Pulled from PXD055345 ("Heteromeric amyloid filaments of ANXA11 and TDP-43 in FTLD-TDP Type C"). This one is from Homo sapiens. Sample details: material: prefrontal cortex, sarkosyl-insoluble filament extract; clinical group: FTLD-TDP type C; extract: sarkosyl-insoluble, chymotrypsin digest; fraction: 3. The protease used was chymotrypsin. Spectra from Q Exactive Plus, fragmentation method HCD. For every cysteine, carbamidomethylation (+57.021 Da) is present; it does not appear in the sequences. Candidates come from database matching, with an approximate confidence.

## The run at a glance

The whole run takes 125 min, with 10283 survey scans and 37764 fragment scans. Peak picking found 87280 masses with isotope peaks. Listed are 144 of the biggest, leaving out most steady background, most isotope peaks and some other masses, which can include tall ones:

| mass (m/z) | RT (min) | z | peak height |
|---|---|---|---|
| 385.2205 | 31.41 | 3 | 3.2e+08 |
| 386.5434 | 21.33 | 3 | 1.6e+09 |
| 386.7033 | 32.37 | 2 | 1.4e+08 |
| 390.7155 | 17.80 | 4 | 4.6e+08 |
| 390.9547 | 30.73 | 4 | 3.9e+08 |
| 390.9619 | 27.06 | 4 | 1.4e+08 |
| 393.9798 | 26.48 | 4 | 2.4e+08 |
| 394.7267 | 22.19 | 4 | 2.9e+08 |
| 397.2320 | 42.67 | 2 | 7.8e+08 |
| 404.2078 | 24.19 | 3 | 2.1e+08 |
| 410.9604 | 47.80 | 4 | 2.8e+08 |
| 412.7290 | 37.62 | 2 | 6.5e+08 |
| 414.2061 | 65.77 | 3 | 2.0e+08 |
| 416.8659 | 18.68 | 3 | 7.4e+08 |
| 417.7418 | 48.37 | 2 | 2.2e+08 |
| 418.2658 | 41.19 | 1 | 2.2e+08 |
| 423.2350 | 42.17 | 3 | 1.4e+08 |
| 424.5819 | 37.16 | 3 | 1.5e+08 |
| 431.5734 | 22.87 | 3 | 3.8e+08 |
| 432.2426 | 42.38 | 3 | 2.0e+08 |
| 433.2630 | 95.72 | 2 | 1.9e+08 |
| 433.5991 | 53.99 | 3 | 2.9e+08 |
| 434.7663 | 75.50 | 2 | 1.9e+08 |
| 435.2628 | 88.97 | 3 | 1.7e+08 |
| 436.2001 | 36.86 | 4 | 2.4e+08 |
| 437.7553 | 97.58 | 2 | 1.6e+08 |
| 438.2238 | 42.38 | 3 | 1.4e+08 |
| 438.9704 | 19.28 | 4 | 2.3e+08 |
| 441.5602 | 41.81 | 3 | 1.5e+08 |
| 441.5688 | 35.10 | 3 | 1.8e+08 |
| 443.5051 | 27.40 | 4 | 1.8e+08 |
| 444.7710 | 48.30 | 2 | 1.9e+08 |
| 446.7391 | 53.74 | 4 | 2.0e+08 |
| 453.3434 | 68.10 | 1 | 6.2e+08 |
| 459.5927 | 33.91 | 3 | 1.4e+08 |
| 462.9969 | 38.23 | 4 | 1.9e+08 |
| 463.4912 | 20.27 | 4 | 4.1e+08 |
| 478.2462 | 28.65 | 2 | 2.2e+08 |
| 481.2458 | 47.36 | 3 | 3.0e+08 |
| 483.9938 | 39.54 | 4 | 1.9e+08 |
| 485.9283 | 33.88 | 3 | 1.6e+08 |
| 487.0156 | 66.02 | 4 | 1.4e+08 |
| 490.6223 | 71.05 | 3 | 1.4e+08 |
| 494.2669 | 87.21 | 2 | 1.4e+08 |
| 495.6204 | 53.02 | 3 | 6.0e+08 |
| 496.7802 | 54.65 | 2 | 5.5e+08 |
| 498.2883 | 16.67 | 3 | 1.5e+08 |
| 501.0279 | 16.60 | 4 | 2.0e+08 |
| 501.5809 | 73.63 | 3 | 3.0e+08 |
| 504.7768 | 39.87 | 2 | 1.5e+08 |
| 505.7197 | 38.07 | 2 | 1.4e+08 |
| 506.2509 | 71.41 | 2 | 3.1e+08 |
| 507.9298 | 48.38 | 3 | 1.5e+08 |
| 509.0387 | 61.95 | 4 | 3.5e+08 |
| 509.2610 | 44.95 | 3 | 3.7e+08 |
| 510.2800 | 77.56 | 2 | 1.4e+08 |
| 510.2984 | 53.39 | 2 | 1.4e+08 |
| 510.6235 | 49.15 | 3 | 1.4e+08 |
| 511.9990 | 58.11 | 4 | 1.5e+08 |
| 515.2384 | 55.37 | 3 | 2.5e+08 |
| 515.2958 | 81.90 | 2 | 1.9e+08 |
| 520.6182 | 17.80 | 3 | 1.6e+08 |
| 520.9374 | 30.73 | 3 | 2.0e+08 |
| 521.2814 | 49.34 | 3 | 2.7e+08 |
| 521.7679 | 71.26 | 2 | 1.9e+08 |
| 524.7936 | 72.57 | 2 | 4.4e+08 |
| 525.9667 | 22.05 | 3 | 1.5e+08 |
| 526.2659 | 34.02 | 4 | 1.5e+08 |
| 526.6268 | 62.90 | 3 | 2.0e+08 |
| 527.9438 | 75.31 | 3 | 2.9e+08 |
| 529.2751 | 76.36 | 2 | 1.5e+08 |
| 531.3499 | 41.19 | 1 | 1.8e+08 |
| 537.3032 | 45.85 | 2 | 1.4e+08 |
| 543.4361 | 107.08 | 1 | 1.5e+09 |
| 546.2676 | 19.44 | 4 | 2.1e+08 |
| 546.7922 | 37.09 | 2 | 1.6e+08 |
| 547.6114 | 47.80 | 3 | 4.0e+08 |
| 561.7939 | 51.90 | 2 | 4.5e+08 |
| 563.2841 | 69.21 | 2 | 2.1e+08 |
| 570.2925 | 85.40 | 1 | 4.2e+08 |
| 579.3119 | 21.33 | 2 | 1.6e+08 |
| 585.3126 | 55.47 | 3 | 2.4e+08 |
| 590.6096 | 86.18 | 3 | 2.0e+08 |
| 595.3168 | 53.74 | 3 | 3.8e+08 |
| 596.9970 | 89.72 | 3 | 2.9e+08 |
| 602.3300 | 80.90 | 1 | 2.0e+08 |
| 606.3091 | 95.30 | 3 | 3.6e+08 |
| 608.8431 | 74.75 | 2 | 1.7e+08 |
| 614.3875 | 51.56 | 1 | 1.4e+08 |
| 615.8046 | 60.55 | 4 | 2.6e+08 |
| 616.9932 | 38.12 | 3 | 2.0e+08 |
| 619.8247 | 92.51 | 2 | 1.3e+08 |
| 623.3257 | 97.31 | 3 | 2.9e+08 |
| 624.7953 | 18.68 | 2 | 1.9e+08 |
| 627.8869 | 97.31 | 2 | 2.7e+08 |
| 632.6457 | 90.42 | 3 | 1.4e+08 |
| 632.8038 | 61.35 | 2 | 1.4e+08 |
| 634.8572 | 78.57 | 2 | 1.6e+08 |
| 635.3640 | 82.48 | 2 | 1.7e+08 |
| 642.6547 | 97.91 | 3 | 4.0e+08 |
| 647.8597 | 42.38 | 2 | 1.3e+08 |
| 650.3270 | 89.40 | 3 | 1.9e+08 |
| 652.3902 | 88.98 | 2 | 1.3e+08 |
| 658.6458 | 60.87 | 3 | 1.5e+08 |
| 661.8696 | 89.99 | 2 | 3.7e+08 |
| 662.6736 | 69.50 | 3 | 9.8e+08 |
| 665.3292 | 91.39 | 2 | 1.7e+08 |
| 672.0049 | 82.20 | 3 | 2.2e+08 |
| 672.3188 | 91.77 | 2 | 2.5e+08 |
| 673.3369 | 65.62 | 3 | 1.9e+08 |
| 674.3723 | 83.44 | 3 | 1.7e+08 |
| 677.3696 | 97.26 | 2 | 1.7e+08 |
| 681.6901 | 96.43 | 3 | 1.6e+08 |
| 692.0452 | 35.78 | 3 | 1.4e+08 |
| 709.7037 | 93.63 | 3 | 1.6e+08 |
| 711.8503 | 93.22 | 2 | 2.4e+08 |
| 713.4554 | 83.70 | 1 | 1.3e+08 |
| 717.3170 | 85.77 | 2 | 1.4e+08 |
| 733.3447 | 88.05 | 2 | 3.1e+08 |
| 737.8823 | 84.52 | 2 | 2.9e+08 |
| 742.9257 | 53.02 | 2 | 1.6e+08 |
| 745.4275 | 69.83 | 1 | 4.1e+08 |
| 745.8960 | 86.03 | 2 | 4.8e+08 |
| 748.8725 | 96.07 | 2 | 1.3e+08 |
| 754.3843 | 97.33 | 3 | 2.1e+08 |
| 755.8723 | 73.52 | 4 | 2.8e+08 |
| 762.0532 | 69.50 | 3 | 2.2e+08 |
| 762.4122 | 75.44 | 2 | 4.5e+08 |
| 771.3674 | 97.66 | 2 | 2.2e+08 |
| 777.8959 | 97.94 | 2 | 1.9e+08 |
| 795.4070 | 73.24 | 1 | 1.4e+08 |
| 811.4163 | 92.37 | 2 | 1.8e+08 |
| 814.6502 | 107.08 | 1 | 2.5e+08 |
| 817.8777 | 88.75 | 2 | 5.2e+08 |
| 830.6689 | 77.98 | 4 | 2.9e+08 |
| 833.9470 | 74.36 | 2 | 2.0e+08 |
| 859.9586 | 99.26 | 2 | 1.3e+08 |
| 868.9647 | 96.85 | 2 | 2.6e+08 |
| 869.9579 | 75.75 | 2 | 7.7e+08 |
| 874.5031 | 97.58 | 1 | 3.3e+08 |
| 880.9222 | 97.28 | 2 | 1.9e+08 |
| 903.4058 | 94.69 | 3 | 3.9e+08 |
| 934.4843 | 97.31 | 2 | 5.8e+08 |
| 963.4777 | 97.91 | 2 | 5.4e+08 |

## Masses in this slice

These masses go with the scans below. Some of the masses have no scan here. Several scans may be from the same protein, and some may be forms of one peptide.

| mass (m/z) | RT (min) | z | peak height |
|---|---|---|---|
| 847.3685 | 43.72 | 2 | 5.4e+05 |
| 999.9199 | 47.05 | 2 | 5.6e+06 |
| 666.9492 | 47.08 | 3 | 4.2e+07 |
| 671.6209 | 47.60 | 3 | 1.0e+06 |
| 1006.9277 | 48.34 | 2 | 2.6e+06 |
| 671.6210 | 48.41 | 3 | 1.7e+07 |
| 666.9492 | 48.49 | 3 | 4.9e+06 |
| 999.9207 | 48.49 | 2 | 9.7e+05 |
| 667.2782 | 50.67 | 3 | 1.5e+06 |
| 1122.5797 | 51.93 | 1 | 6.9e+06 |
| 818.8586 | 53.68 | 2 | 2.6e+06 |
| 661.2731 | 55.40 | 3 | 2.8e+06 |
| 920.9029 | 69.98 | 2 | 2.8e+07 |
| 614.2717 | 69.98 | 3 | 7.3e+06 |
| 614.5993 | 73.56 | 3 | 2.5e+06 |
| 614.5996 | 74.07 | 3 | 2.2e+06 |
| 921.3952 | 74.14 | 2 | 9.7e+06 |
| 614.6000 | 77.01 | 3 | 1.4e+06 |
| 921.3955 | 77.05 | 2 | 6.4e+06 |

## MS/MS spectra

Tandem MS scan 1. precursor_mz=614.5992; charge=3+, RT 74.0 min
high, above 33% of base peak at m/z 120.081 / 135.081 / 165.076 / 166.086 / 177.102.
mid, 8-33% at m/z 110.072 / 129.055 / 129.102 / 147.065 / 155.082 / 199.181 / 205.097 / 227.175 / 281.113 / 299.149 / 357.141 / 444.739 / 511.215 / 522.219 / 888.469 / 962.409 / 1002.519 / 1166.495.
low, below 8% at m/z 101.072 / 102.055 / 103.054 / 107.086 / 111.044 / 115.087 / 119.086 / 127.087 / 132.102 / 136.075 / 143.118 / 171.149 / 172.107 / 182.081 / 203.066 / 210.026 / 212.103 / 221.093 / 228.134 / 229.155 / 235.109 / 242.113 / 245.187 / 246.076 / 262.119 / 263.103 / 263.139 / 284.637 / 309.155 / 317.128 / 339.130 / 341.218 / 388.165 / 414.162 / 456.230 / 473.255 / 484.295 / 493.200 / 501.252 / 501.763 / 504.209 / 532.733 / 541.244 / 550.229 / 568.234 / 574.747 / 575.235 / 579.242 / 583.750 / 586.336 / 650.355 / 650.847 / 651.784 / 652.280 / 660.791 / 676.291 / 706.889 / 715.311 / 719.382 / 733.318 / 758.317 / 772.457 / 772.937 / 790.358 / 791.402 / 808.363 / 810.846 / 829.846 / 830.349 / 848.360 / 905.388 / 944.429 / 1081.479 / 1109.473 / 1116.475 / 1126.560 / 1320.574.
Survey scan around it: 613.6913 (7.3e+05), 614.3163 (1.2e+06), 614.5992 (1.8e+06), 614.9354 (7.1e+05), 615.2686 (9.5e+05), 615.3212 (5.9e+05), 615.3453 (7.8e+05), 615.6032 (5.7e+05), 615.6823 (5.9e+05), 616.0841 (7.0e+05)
Fragment matches: 166.086 -> y1, 281.113 -> y2, 522.219 -> y5, 579.242 -> y6, 676.291 -> y7, 733.318 -> y8, 205.097 -> b2, 262.119 -> b3, 848.360 -> b10, 962.409 -> b11, 1109.473 -> b12, 1166.495 -> b13, 583.750 -> b13++, 1320.574 -> b15, 660.791 -> b15++, 263.103 -> y2-H2O, 504.209 -> y5-H2O, 715.311 -> y8-H2O, 810.846 -> y18-NH3++, 830.349 -> b10-H2O, 574.747 -> b13-H2O++, 575.235 -> b13-NH3++, 651.784 -> b15-H2O++, 652.280 -> b15-NH3++, 829.846 -> b19-H2O++, 177.102 -> a2, 1081.479 -> a12, 212.103 -> int. GPG, 242.113 -> int. PGS, 309.155 -> int. GPGP, 357.141 -> int. PGSN[Deamidated], 511.215 -> int. PGPGSN[Deamidated], 120.081 -> Imm-F
Potential peptides: {"GFGDSRGGGGNFGPGPGSN[Deamidated]F": 0.99}
Protein: Heterogeneous nuclear ribonucleoproteins A2/B1 (HNRNPA2B1, P22626)

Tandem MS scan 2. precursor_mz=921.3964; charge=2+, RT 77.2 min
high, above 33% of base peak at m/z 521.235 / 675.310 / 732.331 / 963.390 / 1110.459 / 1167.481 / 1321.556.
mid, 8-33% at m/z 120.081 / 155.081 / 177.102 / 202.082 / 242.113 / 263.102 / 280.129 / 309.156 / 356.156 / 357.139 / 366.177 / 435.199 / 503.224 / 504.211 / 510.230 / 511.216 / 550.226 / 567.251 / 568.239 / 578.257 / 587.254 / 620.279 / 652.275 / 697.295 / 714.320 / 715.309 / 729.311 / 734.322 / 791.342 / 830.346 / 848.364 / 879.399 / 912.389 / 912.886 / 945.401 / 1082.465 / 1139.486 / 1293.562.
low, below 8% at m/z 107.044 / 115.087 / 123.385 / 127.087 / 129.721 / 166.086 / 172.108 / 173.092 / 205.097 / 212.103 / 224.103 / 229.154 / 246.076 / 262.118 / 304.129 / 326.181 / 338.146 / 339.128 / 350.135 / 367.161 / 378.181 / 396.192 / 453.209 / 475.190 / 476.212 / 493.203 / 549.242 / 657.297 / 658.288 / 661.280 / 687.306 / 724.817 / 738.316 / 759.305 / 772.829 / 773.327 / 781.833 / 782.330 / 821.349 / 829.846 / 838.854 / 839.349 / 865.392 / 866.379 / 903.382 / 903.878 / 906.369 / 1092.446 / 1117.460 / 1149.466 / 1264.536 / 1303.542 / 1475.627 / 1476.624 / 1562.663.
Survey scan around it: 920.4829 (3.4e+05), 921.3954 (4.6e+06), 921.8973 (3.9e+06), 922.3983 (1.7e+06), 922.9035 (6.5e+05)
Same neutral mass as scan 1, at another charge, but 3 min later. A modification may sit on another residue here, which would move the fragments between the two sites. Shared peaks include that scan's b2, b3, b10 and y1.
Fragment matches: 166.086 -> y1, 280.129 -> y2, 367.161 -> y3, 521.235 -> y5, 578.257 -> y6, 675.310 -> y7, 732.331 -> y8, 879.399 -> y9, 205.097 -> b2, 262.118 -> b3, 620.279 -> b6, 734.322 -> b8, 791.342 -> b9, 848.364 -> b10, 963.390 -> b11, 1110.459 -> b12, 1167.481 -> b13, 1264.536 -> b14, 1321.556 -> b15, 661.280 -> b15++, 1475.627 -> b17, 738.316 -> b17++, 1562.663 -> b18, 781.833 -> b18++, 838.854 -> b19++, 263.102 -> y2-NH3, 350.135 -> y3-NH3, 503.224 -> y5-H2O, 504.211 -> y5-NH3, 657.297 -> y7-H2O, 658.288 -> y7-NH3, 714.320 -> y8-H2O, 715.309 -> y8-NH3, 724.817 -> y16-NH3++, 782.330 -> y17-NH3++, 773.327 -> b9-H2O, 830.346 -> b10-H2O, 1092.446 -> b12-H2O, 1149.466 -> b13-H2O, 1303.542 -> b15-H2O, 652.275 -> b15-H2O++, 729.311 -> b17-H2O++, 772.829 -> b18-H2O++, 829.846 -> b19-H2O++, 177.102 -> a2, 1082.465 -> a12, 1139.486 -> a13, 1293.562 -> a15, 912.389 -> p-H2O++, 912.886 -> p-NH3++, 127.087 -> int. GP-CO, 155.081 -> int. GP, 202.082 -> int. SN, 212.103 -> int. GPG, 224.103 -> int. PGS-H2O, 242.113 -> int. PGS, 309.156 -> int. GPGP, 356.156 -> int. PGSN, 510.230 -> int. PGPGSN, 120.081 -> Imm-F, 839.349 -> b19++ isotope, 1476.624 -> b17 isotope
Potential peptides: {"GFGDSRGGGGN[Deamidated]FGPGPGSNF": 0.99}
Protein: Heterogeneous nuclear ribonucleoproteins A2/B1 (HNRNPA2B1, P22626)

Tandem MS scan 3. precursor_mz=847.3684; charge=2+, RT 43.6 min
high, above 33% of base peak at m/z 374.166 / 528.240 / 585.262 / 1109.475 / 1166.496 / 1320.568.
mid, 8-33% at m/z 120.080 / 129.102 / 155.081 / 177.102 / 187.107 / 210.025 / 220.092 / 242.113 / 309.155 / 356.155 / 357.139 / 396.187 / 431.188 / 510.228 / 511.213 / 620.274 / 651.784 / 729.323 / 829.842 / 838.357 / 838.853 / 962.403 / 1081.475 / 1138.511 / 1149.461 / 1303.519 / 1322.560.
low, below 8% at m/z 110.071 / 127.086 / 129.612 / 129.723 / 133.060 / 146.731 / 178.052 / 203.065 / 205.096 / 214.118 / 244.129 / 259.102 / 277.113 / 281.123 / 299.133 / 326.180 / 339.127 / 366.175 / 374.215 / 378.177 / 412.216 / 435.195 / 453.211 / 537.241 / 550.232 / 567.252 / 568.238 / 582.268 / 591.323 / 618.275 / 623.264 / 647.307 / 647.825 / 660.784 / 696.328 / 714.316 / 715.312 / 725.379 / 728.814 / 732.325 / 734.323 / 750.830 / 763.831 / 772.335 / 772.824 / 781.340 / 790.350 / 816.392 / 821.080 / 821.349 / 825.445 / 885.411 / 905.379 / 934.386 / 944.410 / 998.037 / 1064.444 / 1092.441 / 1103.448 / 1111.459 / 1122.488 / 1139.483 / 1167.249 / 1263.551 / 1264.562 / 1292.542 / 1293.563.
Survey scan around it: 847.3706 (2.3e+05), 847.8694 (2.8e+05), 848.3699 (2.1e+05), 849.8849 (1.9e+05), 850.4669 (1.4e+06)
Relative to scan 1, this peptide measures about 148.05 Da lighter. The peaks in common include scan 1's b2, b11, b12, b13, b15 and b15++. Shifted by that mass: that scan's y2 to 133.060 (y1 here), y5 to 374.166 (y4 here), y6 to 431.188 (y5 here), y7 to 528.240 (y6 here), y8 to 585.262 (y7 here).
Fragment matches: 133.060 -> y1, 220.092 -> y2, 277.113 -> y3, 374.166 -> y4, 431.188 -> y5, 528.240 -> y6, 585.262 -> y7, 732.325 -> y8, 205.096 -> b2, 620.274 -> b6, 734.323 -> b8, 962.403 -> b11, 1109.475 -> b12, 1166.496 -> b13, 1263.551 -> b14, 1320.568 -> b15, 660.784 -> b15++, 781.340 -> b18++, 203.065 -> y2-NH3, 259.102 -> y3-H2O, 356.155 -> y4-H2O, 357.139 -> y4-NH3, 510.228 -> y6-H2O, 511.213 -> y6-NH3, 567.252 -> y7-H2O, 568.238 -> y7-NH3, 714.316 -> y8-H2O, 1092.441 -> b12-NH3, 1149.461 -> b13-NH3, 651.784 -> b15-H2O++, 728.814 -> b17-H2O++, 772.335 -> b18-H2O++, 772.824 -> b18-NH3++, 177.102 -> a2, 1081.475 -> a12, 838.357 -> p-H2O++, 838.853 -> p-NH3++, 127.086 -> int. GP-CO, 155.081 -> int. GP, 242.113 -> int. PGS, 299.133 -> int. GPGS, 309.155 -> int. GPGP, 396.187 -> int. PGPGS, 120.080 -> Imm-F, 1264.562 -> b14 isotope
Potential peptides: {"GFGDSRGGGGNFGPGPGSN": 0.99}
Protein: Heterogeneous nuclear ribonucleoproteins A2/B1 (HNRNPA2B1, P22626)

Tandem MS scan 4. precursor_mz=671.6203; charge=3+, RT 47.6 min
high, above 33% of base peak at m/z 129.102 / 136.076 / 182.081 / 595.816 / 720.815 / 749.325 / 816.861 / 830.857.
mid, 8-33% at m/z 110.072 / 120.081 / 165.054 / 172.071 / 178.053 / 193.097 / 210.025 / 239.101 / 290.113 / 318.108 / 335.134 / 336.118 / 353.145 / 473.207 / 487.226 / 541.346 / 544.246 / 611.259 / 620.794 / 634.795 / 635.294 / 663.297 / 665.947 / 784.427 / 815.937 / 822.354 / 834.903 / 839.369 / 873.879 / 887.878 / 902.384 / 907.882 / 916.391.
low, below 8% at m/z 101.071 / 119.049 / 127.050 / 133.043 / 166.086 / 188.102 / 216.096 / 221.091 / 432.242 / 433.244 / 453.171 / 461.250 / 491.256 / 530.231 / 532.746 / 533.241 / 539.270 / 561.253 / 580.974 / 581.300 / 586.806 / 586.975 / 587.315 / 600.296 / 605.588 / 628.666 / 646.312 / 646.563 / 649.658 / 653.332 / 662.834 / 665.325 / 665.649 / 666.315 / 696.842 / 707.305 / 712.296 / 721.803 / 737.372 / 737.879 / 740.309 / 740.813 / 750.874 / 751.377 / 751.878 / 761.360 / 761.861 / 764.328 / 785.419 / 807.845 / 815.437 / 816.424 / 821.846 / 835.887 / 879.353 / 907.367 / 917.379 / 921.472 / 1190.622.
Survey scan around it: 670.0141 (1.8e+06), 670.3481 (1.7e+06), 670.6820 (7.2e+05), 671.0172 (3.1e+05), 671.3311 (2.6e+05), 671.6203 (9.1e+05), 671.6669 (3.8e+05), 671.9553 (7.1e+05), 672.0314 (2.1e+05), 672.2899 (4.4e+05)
Fragment matches: 182.081 -> y1, 239.101 -> y2, 353.145 -> y3, 487.226 -> b5, 544.246 -> b6, 707.305 -> b7, 764.328 -> b8, 532.746 -> b11++, 561.253 -> b12++, 634.795 -> b13++, 663.297 -> b14++, 720.815 -> b15++, 749.325 -> b16++, 830.857 -> b17++, 887.878 -> b18++, 916.391 -> b19++, 221.091 -> y2-H2O, 335.134 -> y3-H2O, 336.118 -> y3-NH3, 712.296 -> b15-NH3++, 740.813 -> b16-NH3++, 821.846 -> b17-H2O++, 907.882 -> b19-NH3++, 665.947 -> p-NH3+++, 172.071 -> int. NG, 120.081 -> Imm-F, 136.076 -> Imm-Y, 635.294 -> b13++ isotope, 822.354 -> b17-H2O++ isotope
Potential peptides: {"R[Methyl]GGSDGYGSGRGFGDGYNGY": 0.80}
Protein: Heterogeneous nuclear ribonucleoproteins A2/B1 (HNRNPA2B1, P22626), if the peptide is right

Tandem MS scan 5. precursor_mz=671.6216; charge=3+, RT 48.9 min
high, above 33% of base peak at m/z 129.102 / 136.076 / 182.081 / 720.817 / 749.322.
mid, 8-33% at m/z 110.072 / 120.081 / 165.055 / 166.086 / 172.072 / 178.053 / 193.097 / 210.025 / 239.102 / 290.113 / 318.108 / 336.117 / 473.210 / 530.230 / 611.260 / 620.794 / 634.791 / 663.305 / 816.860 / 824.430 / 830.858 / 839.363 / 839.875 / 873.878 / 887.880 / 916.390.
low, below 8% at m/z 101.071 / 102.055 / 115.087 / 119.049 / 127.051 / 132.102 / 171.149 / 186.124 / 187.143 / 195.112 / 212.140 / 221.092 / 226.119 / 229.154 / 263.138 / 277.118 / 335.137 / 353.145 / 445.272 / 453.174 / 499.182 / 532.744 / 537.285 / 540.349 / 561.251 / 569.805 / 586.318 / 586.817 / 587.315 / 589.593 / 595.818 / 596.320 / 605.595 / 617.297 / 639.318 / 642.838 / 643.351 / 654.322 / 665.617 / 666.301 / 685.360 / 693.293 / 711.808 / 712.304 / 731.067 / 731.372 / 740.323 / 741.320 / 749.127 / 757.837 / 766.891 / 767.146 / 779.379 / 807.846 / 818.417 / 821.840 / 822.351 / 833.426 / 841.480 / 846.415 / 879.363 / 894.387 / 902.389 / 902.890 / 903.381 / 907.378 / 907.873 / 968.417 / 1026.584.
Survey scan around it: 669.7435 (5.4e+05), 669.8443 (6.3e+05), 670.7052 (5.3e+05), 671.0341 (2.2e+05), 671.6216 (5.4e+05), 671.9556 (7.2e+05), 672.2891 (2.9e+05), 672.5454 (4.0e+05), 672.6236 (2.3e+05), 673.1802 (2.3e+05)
Fragment matches: 182.081 -> y1, 239.102 -> y2, 353.145 -> y3, 473.210 -> b5, 530.230 -> b6, 693.293 -> b7, 532.744 -> b11++, 634.791 -> b13++, 663.305 -> b14++, 720.817 -> b15++, 749.322 -> b16++, 830.858 -> b17++, 887.880 -> b18++, 916.390 -> b19++, 221.092 -> y2-H2O, 335.137 -> y3-H2O, 336.117 -> y3-NH3, 499.182 -> y4-NH3, 711.808 -> b15-H2O++, 712.304 -> b15-NH3++, 740.323 -> b16-H2O++, 822.351 -> b17-NH3++, 879.363 -> b18-NH3++, 907.378 -> b19-H2O++, 907.873 -> b19-NH3++, 665.617 -> p-H2O+++, 172.072 -> int. NG, 120.081 -> Imm-F, 136.076 -> Imm-Y
Potential peptides: {"RGGSDGYGSGR[Methyl]GFGDGYNGY": 0.85}
Protein: Heterogeneous nuclear ribonucleoproteins A2/B1 (HNRNPA2B1, P22626)

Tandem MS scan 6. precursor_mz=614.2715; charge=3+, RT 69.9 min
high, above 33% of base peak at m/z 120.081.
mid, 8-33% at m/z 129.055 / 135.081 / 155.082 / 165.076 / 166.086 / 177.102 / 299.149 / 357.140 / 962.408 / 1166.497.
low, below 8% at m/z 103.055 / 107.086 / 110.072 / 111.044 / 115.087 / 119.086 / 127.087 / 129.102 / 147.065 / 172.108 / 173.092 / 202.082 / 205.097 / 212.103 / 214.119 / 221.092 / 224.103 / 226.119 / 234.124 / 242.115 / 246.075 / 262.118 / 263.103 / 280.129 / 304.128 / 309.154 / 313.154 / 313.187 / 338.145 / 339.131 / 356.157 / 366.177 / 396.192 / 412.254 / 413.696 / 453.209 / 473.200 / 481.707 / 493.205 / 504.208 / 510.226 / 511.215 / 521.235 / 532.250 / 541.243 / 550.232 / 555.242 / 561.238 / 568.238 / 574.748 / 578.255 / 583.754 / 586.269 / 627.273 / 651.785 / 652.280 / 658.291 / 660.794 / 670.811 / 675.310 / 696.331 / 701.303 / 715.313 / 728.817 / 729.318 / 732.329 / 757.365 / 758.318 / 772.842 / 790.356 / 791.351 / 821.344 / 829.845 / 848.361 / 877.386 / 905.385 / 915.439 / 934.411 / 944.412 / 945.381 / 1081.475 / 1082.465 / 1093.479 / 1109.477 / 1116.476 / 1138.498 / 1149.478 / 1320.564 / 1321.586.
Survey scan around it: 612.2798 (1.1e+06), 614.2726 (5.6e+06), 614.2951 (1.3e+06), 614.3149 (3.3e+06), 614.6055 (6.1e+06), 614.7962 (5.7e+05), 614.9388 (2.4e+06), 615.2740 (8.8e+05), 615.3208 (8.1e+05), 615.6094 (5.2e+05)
Compared with scan 1, the neutral mass is about 0.98 Da lighter. Shared peaks include that scan's b10, b11, b12, b13, b13++, b15, b15++ and y1. Moved by the same mass: scan 1's y2 to 280.129, y5 to 521.235, y6 to 578.255, y7 to 675.310, y8 to 732.329.
Fragment matches: 166.086 -> y1, 280.129 -> y2, 521.235 -> y5, 578.255 -> y6, 675.310 -> y7, 732.329 -> y8, 790.356 -> y17++, 205.097 -> b2, 262.118 -> b3, 791.351 -> b9, 848.361 -> b10, 962.408 -> b11, 481.707 -> b11++, 1109.477 -> b12, 555.242 -> b12++, 1166.497 -> b13, 583.754 -> b13++, 1320.564 -> b15, 660.794 -> b15++, 263.103 -> y2-NH3, 504.208 -> y5-NH3, 945.381 -> b11-NH3, 1149.478 -> b13-NH3, 574.748 -> b13-H2O++, 651.785 -> b15-H2O++, 652.280 -> b15-NH3++, 728.817 -> b17-H2O++, 729.318 -> b17-NH3++, 829.845 -> b19-NH3++, 177.102 -> a2, 234.124 -> a3, 934.411 -> a11, 1081.475 -> a12, 1138.498 -> a13, 127.087 -> int. GP-CO, 155.082 -> int. GP, 202.082 -> int. SN, 212.103 -> int. GPG, 224.103 -> int. PGS-H2O, 242.115 -> int. PGS, 309.154 -> int. GPGP, 356.157 -> int. PGSN, 120.081 -> Imm-F
Potential peptides: {"GFGDSRGGGGNFGPGPGSNF": 0.99}
Protein: Heterogeneous nuclear ribonucleoproteins A2/B1 (HNRNPA2B1, P22626)

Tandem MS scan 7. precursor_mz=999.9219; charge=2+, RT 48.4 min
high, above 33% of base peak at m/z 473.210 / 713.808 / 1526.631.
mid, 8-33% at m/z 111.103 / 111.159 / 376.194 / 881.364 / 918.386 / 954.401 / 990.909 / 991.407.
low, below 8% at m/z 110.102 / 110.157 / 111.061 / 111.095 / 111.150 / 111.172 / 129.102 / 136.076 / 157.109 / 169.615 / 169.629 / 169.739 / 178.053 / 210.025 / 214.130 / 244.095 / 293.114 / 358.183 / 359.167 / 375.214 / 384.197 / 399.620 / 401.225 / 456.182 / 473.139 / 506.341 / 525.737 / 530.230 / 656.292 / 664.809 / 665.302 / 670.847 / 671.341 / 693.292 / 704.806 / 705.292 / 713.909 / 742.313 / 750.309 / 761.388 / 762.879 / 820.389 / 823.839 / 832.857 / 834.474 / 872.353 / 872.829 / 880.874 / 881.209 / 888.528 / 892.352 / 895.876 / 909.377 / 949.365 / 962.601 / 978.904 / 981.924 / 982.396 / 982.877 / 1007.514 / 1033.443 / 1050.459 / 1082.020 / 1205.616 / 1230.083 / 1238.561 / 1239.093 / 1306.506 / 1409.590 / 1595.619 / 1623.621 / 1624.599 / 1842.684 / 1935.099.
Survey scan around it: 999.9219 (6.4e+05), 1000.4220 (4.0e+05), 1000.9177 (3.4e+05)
Compared with scan 5, the neutral mass is about 14.01 Da lighter. The peaks in common include scan 5's b5, b6 and b7. Moved by the same mass, divided by the ion's charge: scan 5's b11++ to 525.737, b14++ to 656.292, b15++ to 713.808, b16++ to 742.313, b17++ to 823.839.
Fragment matches: 892.352 -> y8, 949.365 -> y9, 1526.631 -> y15, 214.130 -> b2, 358.183 -> b4, 473.210 -> b5, 530.230 -> b6, 693.292 -> b7, 750.309 -> b8, 1050.459 -> b11, 525.737 -> b11++, 656.292 -> b14++, 713.808 -> b15++, 742.313 -> b16++, 823.839 -> b17++, 880.874 -> b18++, 909.377 -> b19++, 1623.621 -> y16-H2O, 1624.599 -> y16-NH3, 456.182 -> b5-NH3, 1033.443 -> b11-NH3, 1409.590 -> b15-NH3, 704.806 -> b15-H2O++, 705.292 -> b15-NH3++, 872.353 -> b18-NH3++, 665.302 -> a7, 990.909 -> p-H2O++, 991.407 -> p-NH3++, 136.076 -> Imm-Y
Potential peptides: {"RGGSDGYGSGRGFGDGYNGY": 0.99}
Protein: Heterogeneous nuclear ribonucleoproteins A2/B1 (HNRNPA2B1, P22626)

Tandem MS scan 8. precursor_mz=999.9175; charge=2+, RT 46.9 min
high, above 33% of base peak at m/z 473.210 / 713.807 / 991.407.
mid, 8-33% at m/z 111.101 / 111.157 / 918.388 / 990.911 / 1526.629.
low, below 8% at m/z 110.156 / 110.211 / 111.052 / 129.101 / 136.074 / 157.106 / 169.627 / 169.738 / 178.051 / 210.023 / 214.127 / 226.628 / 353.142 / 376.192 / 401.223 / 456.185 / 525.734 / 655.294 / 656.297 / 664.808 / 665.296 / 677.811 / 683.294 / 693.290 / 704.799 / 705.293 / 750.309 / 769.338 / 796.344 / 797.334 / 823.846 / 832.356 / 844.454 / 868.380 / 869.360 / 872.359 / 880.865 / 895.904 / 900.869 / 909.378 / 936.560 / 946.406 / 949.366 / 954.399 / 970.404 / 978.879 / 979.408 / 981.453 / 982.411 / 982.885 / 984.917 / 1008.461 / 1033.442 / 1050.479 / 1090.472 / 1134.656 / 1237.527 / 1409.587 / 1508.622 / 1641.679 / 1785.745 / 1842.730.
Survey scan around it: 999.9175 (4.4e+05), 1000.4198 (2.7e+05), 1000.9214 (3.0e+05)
The same precursor as scan 7, but 2 min earlier. Shared peaks include scan 7's b11++, b14++, b15++, b17++, b18++, b19++, y9 and y15.
Fragment matches: 353.142 -> y3, 949.366 -> y9, 1526.629 -> y15, 1641.679 -> y16, 1785.745 -> y18, 1842.730 -> y19, 214.127 -> b2, 473.210 -> b5, 693.290 -> b7, 750.309 -> b8, 1050.479 -> b11, 525.734 -> b11++, 656.297 -> b14++, 713.807 -> b15++, 823.846 -> b17++, 880.865 -> b18++, 909.378 -> b19++, 1508.622 -> y15-H2O, 456.185 -> b5-NH3, 1033.442 -> b11-NH3, 1090.472 -> b12-NH3, 1237.527 -> b13-NH3, 1409.587 -> b15-NH3, 704.799 -> b15-H2O++, 705.293 -> b15-NH3++, 872.359 -> b18-NH3++, 900.869 -> b19-NH3++, 665.296 -> a7, 990.911 -> p-H2O++, 991.407 -> p-NH3++, 136.074 -> Imm-Y
Potential peptides: {"RGGSDGYGSGRGFGDGYNGY": 0.99}
Protein: Heterogeneous nuclear ribonucleoproteins A2/B1 (HNRNPA2B1, P22626)

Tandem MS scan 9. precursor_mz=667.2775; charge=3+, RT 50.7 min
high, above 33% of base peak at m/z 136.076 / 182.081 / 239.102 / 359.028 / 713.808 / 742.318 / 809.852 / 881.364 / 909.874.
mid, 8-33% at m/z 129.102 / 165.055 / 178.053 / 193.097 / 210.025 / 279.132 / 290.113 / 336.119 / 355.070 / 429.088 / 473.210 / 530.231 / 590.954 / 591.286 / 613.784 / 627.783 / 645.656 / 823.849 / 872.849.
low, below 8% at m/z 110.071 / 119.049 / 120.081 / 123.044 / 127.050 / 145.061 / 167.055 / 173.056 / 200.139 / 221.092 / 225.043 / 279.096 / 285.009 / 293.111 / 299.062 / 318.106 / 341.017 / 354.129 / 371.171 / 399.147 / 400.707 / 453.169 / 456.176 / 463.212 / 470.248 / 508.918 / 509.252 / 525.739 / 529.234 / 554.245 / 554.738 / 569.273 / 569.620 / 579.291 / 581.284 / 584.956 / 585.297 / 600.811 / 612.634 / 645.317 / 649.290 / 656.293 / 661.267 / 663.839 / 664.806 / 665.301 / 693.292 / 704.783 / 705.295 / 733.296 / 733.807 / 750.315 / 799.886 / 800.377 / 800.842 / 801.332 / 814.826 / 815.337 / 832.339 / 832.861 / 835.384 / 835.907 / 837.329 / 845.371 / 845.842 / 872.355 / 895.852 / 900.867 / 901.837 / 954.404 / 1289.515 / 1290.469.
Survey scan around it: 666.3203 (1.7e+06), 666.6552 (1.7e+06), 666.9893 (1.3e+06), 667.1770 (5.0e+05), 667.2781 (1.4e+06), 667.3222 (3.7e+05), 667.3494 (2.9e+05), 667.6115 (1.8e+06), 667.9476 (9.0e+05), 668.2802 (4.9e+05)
Against scan 7, the neutral mass is about 0.98 Da heavier. The peaks in common include scan 7's b6, b7, b8, b11++, b14++, b15++, b16++ and b17++. Moved by the same mass, divided by the ion's charge: that scan's b18++ to 881.364, b19++ to 909.874.
Fragment matches: 182.081 -> y1, 239.102 -> y2, 354.129 -> y3, 473.210 -> b5, 530.231 -> b6, 693.292 -> b7, 750.315 -> b8, 525.739 -> b11++, 554.245 -> b12++, 627.783 -> b13++, 656.293 -> b14++, 713.808 -> b15++, 742.318 -> b16++, 823.849 -> b17++, 881.364 -> b18++, 909.874 -> b19++, 221.092 -> y2-H2O, 336.119 -> y3-H2O, 1289.515 -> y13-H2O, 705.295 -> b15-NH3++, 733.807 -> b16-NH3++, 815.337 -> b17-NH3++, 872.355 -> b18-H2O++, 872.849 -> b18-NH3++, 900.867 -> b19-H2O++, 665.301 -> a7, 661.267 -> p-H2O+++, 127.050 -> int. GS-H2O, 145.061 -> int. GS, 173.056 -> int. DG, 279.096 -> int. YN[Deamidated], 120.081 -> Imm-F, 136.076 -> Imm-Y
Potential peptides: {"RGGSDGYGSGRGFGDGYN[Deamidated]GY": 0.99}
Protein: Heterogeneous nuclear ribonucleoproteins A2/B1 (HNRNPA2B1, P22626)

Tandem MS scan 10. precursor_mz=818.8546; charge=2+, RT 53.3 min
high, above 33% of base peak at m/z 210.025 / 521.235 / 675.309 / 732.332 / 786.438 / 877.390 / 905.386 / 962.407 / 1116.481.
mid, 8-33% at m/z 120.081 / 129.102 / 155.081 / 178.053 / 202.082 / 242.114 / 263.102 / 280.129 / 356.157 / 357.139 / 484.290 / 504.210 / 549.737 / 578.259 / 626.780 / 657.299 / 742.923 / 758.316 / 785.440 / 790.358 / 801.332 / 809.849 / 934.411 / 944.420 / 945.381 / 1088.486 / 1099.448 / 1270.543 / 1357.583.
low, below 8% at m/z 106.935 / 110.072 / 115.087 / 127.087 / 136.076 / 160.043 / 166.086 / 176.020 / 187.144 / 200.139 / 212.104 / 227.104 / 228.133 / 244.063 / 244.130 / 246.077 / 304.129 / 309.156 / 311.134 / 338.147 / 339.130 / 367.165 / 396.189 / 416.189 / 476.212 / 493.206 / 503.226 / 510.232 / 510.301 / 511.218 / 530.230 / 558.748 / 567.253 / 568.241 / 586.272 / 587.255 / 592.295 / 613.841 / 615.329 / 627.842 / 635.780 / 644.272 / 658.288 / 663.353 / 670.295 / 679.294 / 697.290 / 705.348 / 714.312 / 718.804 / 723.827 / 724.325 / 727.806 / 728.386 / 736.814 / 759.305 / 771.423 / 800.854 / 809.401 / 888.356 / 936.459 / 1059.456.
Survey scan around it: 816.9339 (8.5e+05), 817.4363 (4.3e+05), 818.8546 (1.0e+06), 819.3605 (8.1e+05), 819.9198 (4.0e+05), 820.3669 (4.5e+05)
Relative to scan 6, the neutral mass is about 204.10 Da lighter. The peaks in common include that scan's y1, y2, y5, y6, y7, y8 and y17++. Moved by the same mass: that scan's b9 to 587.255 (b7 here), b10 to 644.272 (b8 here), b11 to 758.316 (b9 here), b12 to 905.386 (b10 here), b13 to 962.407 (b11 here).
Fragment matches: 166.086 -> y1, 280.129 -> y2, 367.165 -> y3, 521.235 -> y5, 578.259 -> y6, 675.309 -> y7, 732.332 -> y8, 790.358 -> y17++, 416.189 -> b4, 530.230 -> b6, 587.255 -> b7, 644.272 -> b8, 758.316 -> b9, 905.386 -> b10, 962.407 -> b11, 1059.456 -> b12, 1116.481 -> b13, 558.748 -> b13++, 1270.543 -> b15, 635.780 -> b15++, 1357.583 -> b16, 679.294 -> b16++, 263.102 -> y2-NH3, 503.226 -> y5-H2O, 504.210 -> y5-NH3, 657.299 -> y7-H2O, 658.288 -> y7-NH3, 714.312 -> y8-H2O, 723.827 -> y16-H2O++, 724.325 -> y16-NH3++, 888.356 -> b10-NH3, 945.381 -> b11-NH3, 1099.448 -> b13-NH3, 549.737 -> b13-H2O++, 626.780 -> b15-H2O++, 670.295 -> b16-H2O++, 727.806 -> b17-NH3++, 877.390 -> a10, 934.411 -> a11, 1088.486 -> a13, 809.849 -> p-H2O++, 127.087 -> int. GP-CO, 155.081 -> int. GP, 202.082 -> int. SN, 212.104 -> int. GPG, 242.114 -> int. PGS, 309.156 -> int. GPGP, 356.157 -> int. PGSN, 396.189 -> int. PGPGS, 510.232 -> int. PGPGSN, 120.081 -> Imm-F
Potential peptides: {"GDSRGGGGNFGPGPGSNF": 0.90}
Protein: Heterogeneous nuclear ribonucleoproteins A2/B1 (HNRNPA2B1, P22626)

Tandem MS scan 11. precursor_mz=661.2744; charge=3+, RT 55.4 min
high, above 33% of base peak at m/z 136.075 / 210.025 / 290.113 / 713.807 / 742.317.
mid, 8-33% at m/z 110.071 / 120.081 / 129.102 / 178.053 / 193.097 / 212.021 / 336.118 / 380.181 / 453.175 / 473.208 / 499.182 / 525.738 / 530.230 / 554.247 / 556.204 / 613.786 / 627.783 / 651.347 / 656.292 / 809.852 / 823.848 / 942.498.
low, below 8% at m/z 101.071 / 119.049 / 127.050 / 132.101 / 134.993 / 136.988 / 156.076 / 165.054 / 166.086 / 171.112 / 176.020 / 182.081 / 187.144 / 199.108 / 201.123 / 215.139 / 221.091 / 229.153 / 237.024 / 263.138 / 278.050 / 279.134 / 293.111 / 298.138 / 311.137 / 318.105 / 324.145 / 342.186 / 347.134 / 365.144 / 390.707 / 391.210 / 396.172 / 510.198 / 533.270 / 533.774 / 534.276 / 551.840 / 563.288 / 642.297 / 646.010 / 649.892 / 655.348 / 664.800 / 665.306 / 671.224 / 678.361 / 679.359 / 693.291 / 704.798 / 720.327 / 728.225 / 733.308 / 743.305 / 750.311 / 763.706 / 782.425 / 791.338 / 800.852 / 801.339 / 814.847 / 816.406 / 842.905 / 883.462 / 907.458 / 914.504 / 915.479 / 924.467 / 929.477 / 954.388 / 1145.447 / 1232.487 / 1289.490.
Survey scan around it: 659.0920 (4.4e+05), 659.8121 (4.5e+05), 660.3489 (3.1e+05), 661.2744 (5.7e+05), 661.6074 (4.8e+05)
Relative to scan 8, this peptide measures about 17.02 Da lighter. Recurring here: that scan's b5, b7, b8, b11++, b14++, b15++ and b17++. Shifted by that mass: that scan's y3 to 336.118.
Fragment matches: 182.081 -> y1, 336.118 -> y3, 499.182 -> y4, 556.204 -> y5, 671.224 -> y6, 1145.447 -> y11, 1232.487 -> y12, 473.208 -> b5, 530.230 -> b6, 693.291 -> b7, 750.311 -> b8, 525.738 -> b11++, 554.247 -> b12++, 627.783 -> b13++, 656.292 -> b14++, 713.807 -> b15++, 742.317 -> b16++, 823.848 -> b17++, 221.091 -> y2-H2O, 318.105 -> y3-H2O, 704.798 -> b15-H2O++, 733.308 -> b16-H2O++, 814.847 -> b17-H2O++, 365.144 -> int. GYGS, 120.081 -> Imm-F, 136.075 -> Imm-Y
Potential peptides: {"RGGSDGYGSGRGFGDGYN[Ammonia-loss]GY": 0.75}
Protein: Heterogeneous nuclear ribonucleoproteins A2/B1 (HNRNPA2B1, P22626), if the peptide is right

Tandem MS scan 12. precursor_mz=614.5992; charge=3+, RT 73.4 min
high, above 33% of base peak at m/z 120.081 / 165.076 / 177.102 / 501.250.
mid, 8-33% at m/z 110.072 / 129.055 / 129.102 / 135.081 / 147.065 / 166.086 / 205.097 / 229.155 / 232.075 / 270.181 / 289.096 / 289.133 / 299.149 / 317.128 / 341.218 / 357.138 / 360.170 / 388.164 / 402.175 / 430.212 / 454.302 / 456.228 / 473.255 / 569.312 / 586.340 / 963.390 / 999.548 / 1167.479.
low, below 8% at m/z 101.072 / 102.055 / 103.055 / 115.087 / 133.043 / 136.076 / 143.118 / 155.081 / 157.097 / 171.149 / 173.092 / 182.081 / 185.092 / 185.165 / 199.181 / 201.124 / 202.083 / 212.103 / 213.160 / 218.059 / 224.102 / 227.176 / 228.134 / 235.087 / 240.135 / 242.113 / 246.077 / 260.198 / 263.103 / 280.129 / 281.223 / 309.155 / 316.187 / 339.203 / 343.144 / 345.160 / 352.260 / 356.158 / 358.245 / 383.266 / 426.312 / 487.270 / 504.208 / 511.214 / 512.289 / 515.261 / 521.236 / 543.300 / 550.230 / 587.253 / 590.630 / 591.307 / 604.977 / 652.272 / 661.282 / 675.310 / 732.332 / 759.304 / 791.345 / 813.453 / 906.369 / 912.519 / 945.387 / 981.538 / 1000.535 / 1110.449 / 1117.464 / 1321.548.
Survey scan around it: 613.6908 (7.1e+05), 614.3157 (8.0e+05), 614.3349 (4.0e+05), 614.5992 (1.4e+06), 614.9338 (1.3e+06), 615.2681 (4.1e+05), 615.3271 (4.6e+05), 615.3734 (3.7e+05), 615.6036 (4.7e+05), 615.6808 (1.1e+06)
Same neutral mass as scan 2, in a different charge state, but 4 min earlier. Shared peaks include scan 2's b13, b15, b15++, y1, y2, y5, y7 and y8.
Fragment matches: 166.086 -> y1, 280.129 -> y2, 521.236 -> y5, 675.310 -> y7, 732.332 -> y8, 205.097 -> b2, 791.345 -> b9, 963.390 -> b11, 1167.479 -> b13, 1321.548 -> b15, 661.282 -> b15++, 263.103 -> y2-NH3, 504.208 -> y5-NH3, 945.387 -> b11-H2O, 652.272 -> b15-H2O++, 177.102 -> a2, 212.103 -> int. GPG, 224.102 -> int. PGS-H2O, 242.113 -> int. PGS, 309.155 -> int. GPGP, 356.158 -> int. PGSN, 120.081 -> Imm-F
Potential peptides: {"GFGDSRGGGGN[Deamidated]FGPGPGSNF": 0.85}
Protein: Heterogeneous nuclear ribonucleoproteins A2/B1 (HNRNPA2B1, P22626)

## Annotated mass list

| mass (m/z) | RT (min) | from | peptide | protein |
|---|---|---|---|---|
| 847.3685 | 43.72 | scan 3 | GFGDSRGGGGNFGPGPGSN | HNRNPA2B1 |
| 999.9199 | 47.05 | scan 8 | RGGSDGYGSGRGFGDGYNGY | HNRNPA2B1 |
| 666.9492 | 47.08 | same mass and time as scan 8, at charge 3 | RGGSDGYGSGRGFGDGYNGY | HNRNPA2B1 |
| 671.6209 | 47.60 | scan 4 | R[Methyl]GGSDGYGSGRGFGDGYNGY (uncertain) | HNRNPA2B1, if the peptide is right |
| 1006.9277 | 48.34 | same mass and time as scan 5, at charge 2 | RGGSDGYGSGR[Methyl]GFGDGYNGY | HNRNPA2B1 |
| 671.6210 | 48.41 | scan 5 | RGGSDGYGSGR[Methyl]GFGDGYNGY | HNRNPA2B1 |
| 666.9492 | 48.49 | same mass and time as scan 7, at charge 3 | RGGSDGYGSGRGFGDGYNGY | HNRNPA2B1 |
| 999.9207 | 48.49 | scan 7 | RGGSDGYGSGRGFGDGYNGY | HNRNPA2B1 |
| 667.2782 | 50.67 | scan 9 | RGGSDGYGSGRGFGDGYN[Deamidated]GY | HNRNPA2B1 |
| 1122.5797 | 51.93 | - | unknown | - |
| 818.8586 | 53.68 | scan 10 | GDSRGGGGNFGPGPGSNF | HNRNPA2B1 |
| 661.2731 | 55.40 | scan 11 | RGGSDGYGSGRGFGDGYN[Ammonia-loss]GY (uncertain) | HNRNPA2B1, if the peptide is right |
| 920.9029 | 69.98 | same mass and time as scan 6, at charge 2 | GFGDSRGGGGNFGPGPGSNF | HNRNPA2B1 |
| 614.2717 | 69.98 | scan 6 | GFGDSRGGGGNFGPGPGSNF | HNRNPA2B1 |
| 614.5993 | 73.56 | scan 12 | GFGDSRGGGGN[Deamidated]FGPGPGSNF | HNRNPA2B1 |
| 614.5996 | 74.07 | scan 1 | GFGDSRGGGGNFGPGPGSN[Deamidated]F | HNRNPA2B1 |
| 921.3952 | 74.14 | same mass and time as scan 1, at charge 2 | GFGDSRGGGGNFGPGPGSN[Deamidated]F | HNRNPA2B1 |
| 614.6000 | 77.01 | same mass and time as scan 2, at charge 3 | GFGDSRGGGGN[Deamidated]FGPGPGSNF | HNRNPA2B1 |
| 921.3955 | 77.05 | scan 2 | GFGDSRGGGGN[Deamidated]FGPGPGSNF | HNRNPA2B1 |

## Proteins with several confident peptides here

- Scans 1, 2, 3, 5, 6, 7, 8, 9, 10 and 12: 4 peptides of Heterogeneous nuclear ribonucleoproteins A2/B1 (HNRNPA2B1, P22626). These scans cover residues 208-247 of its 353 residues. Scans 4 and 11 may belong here too.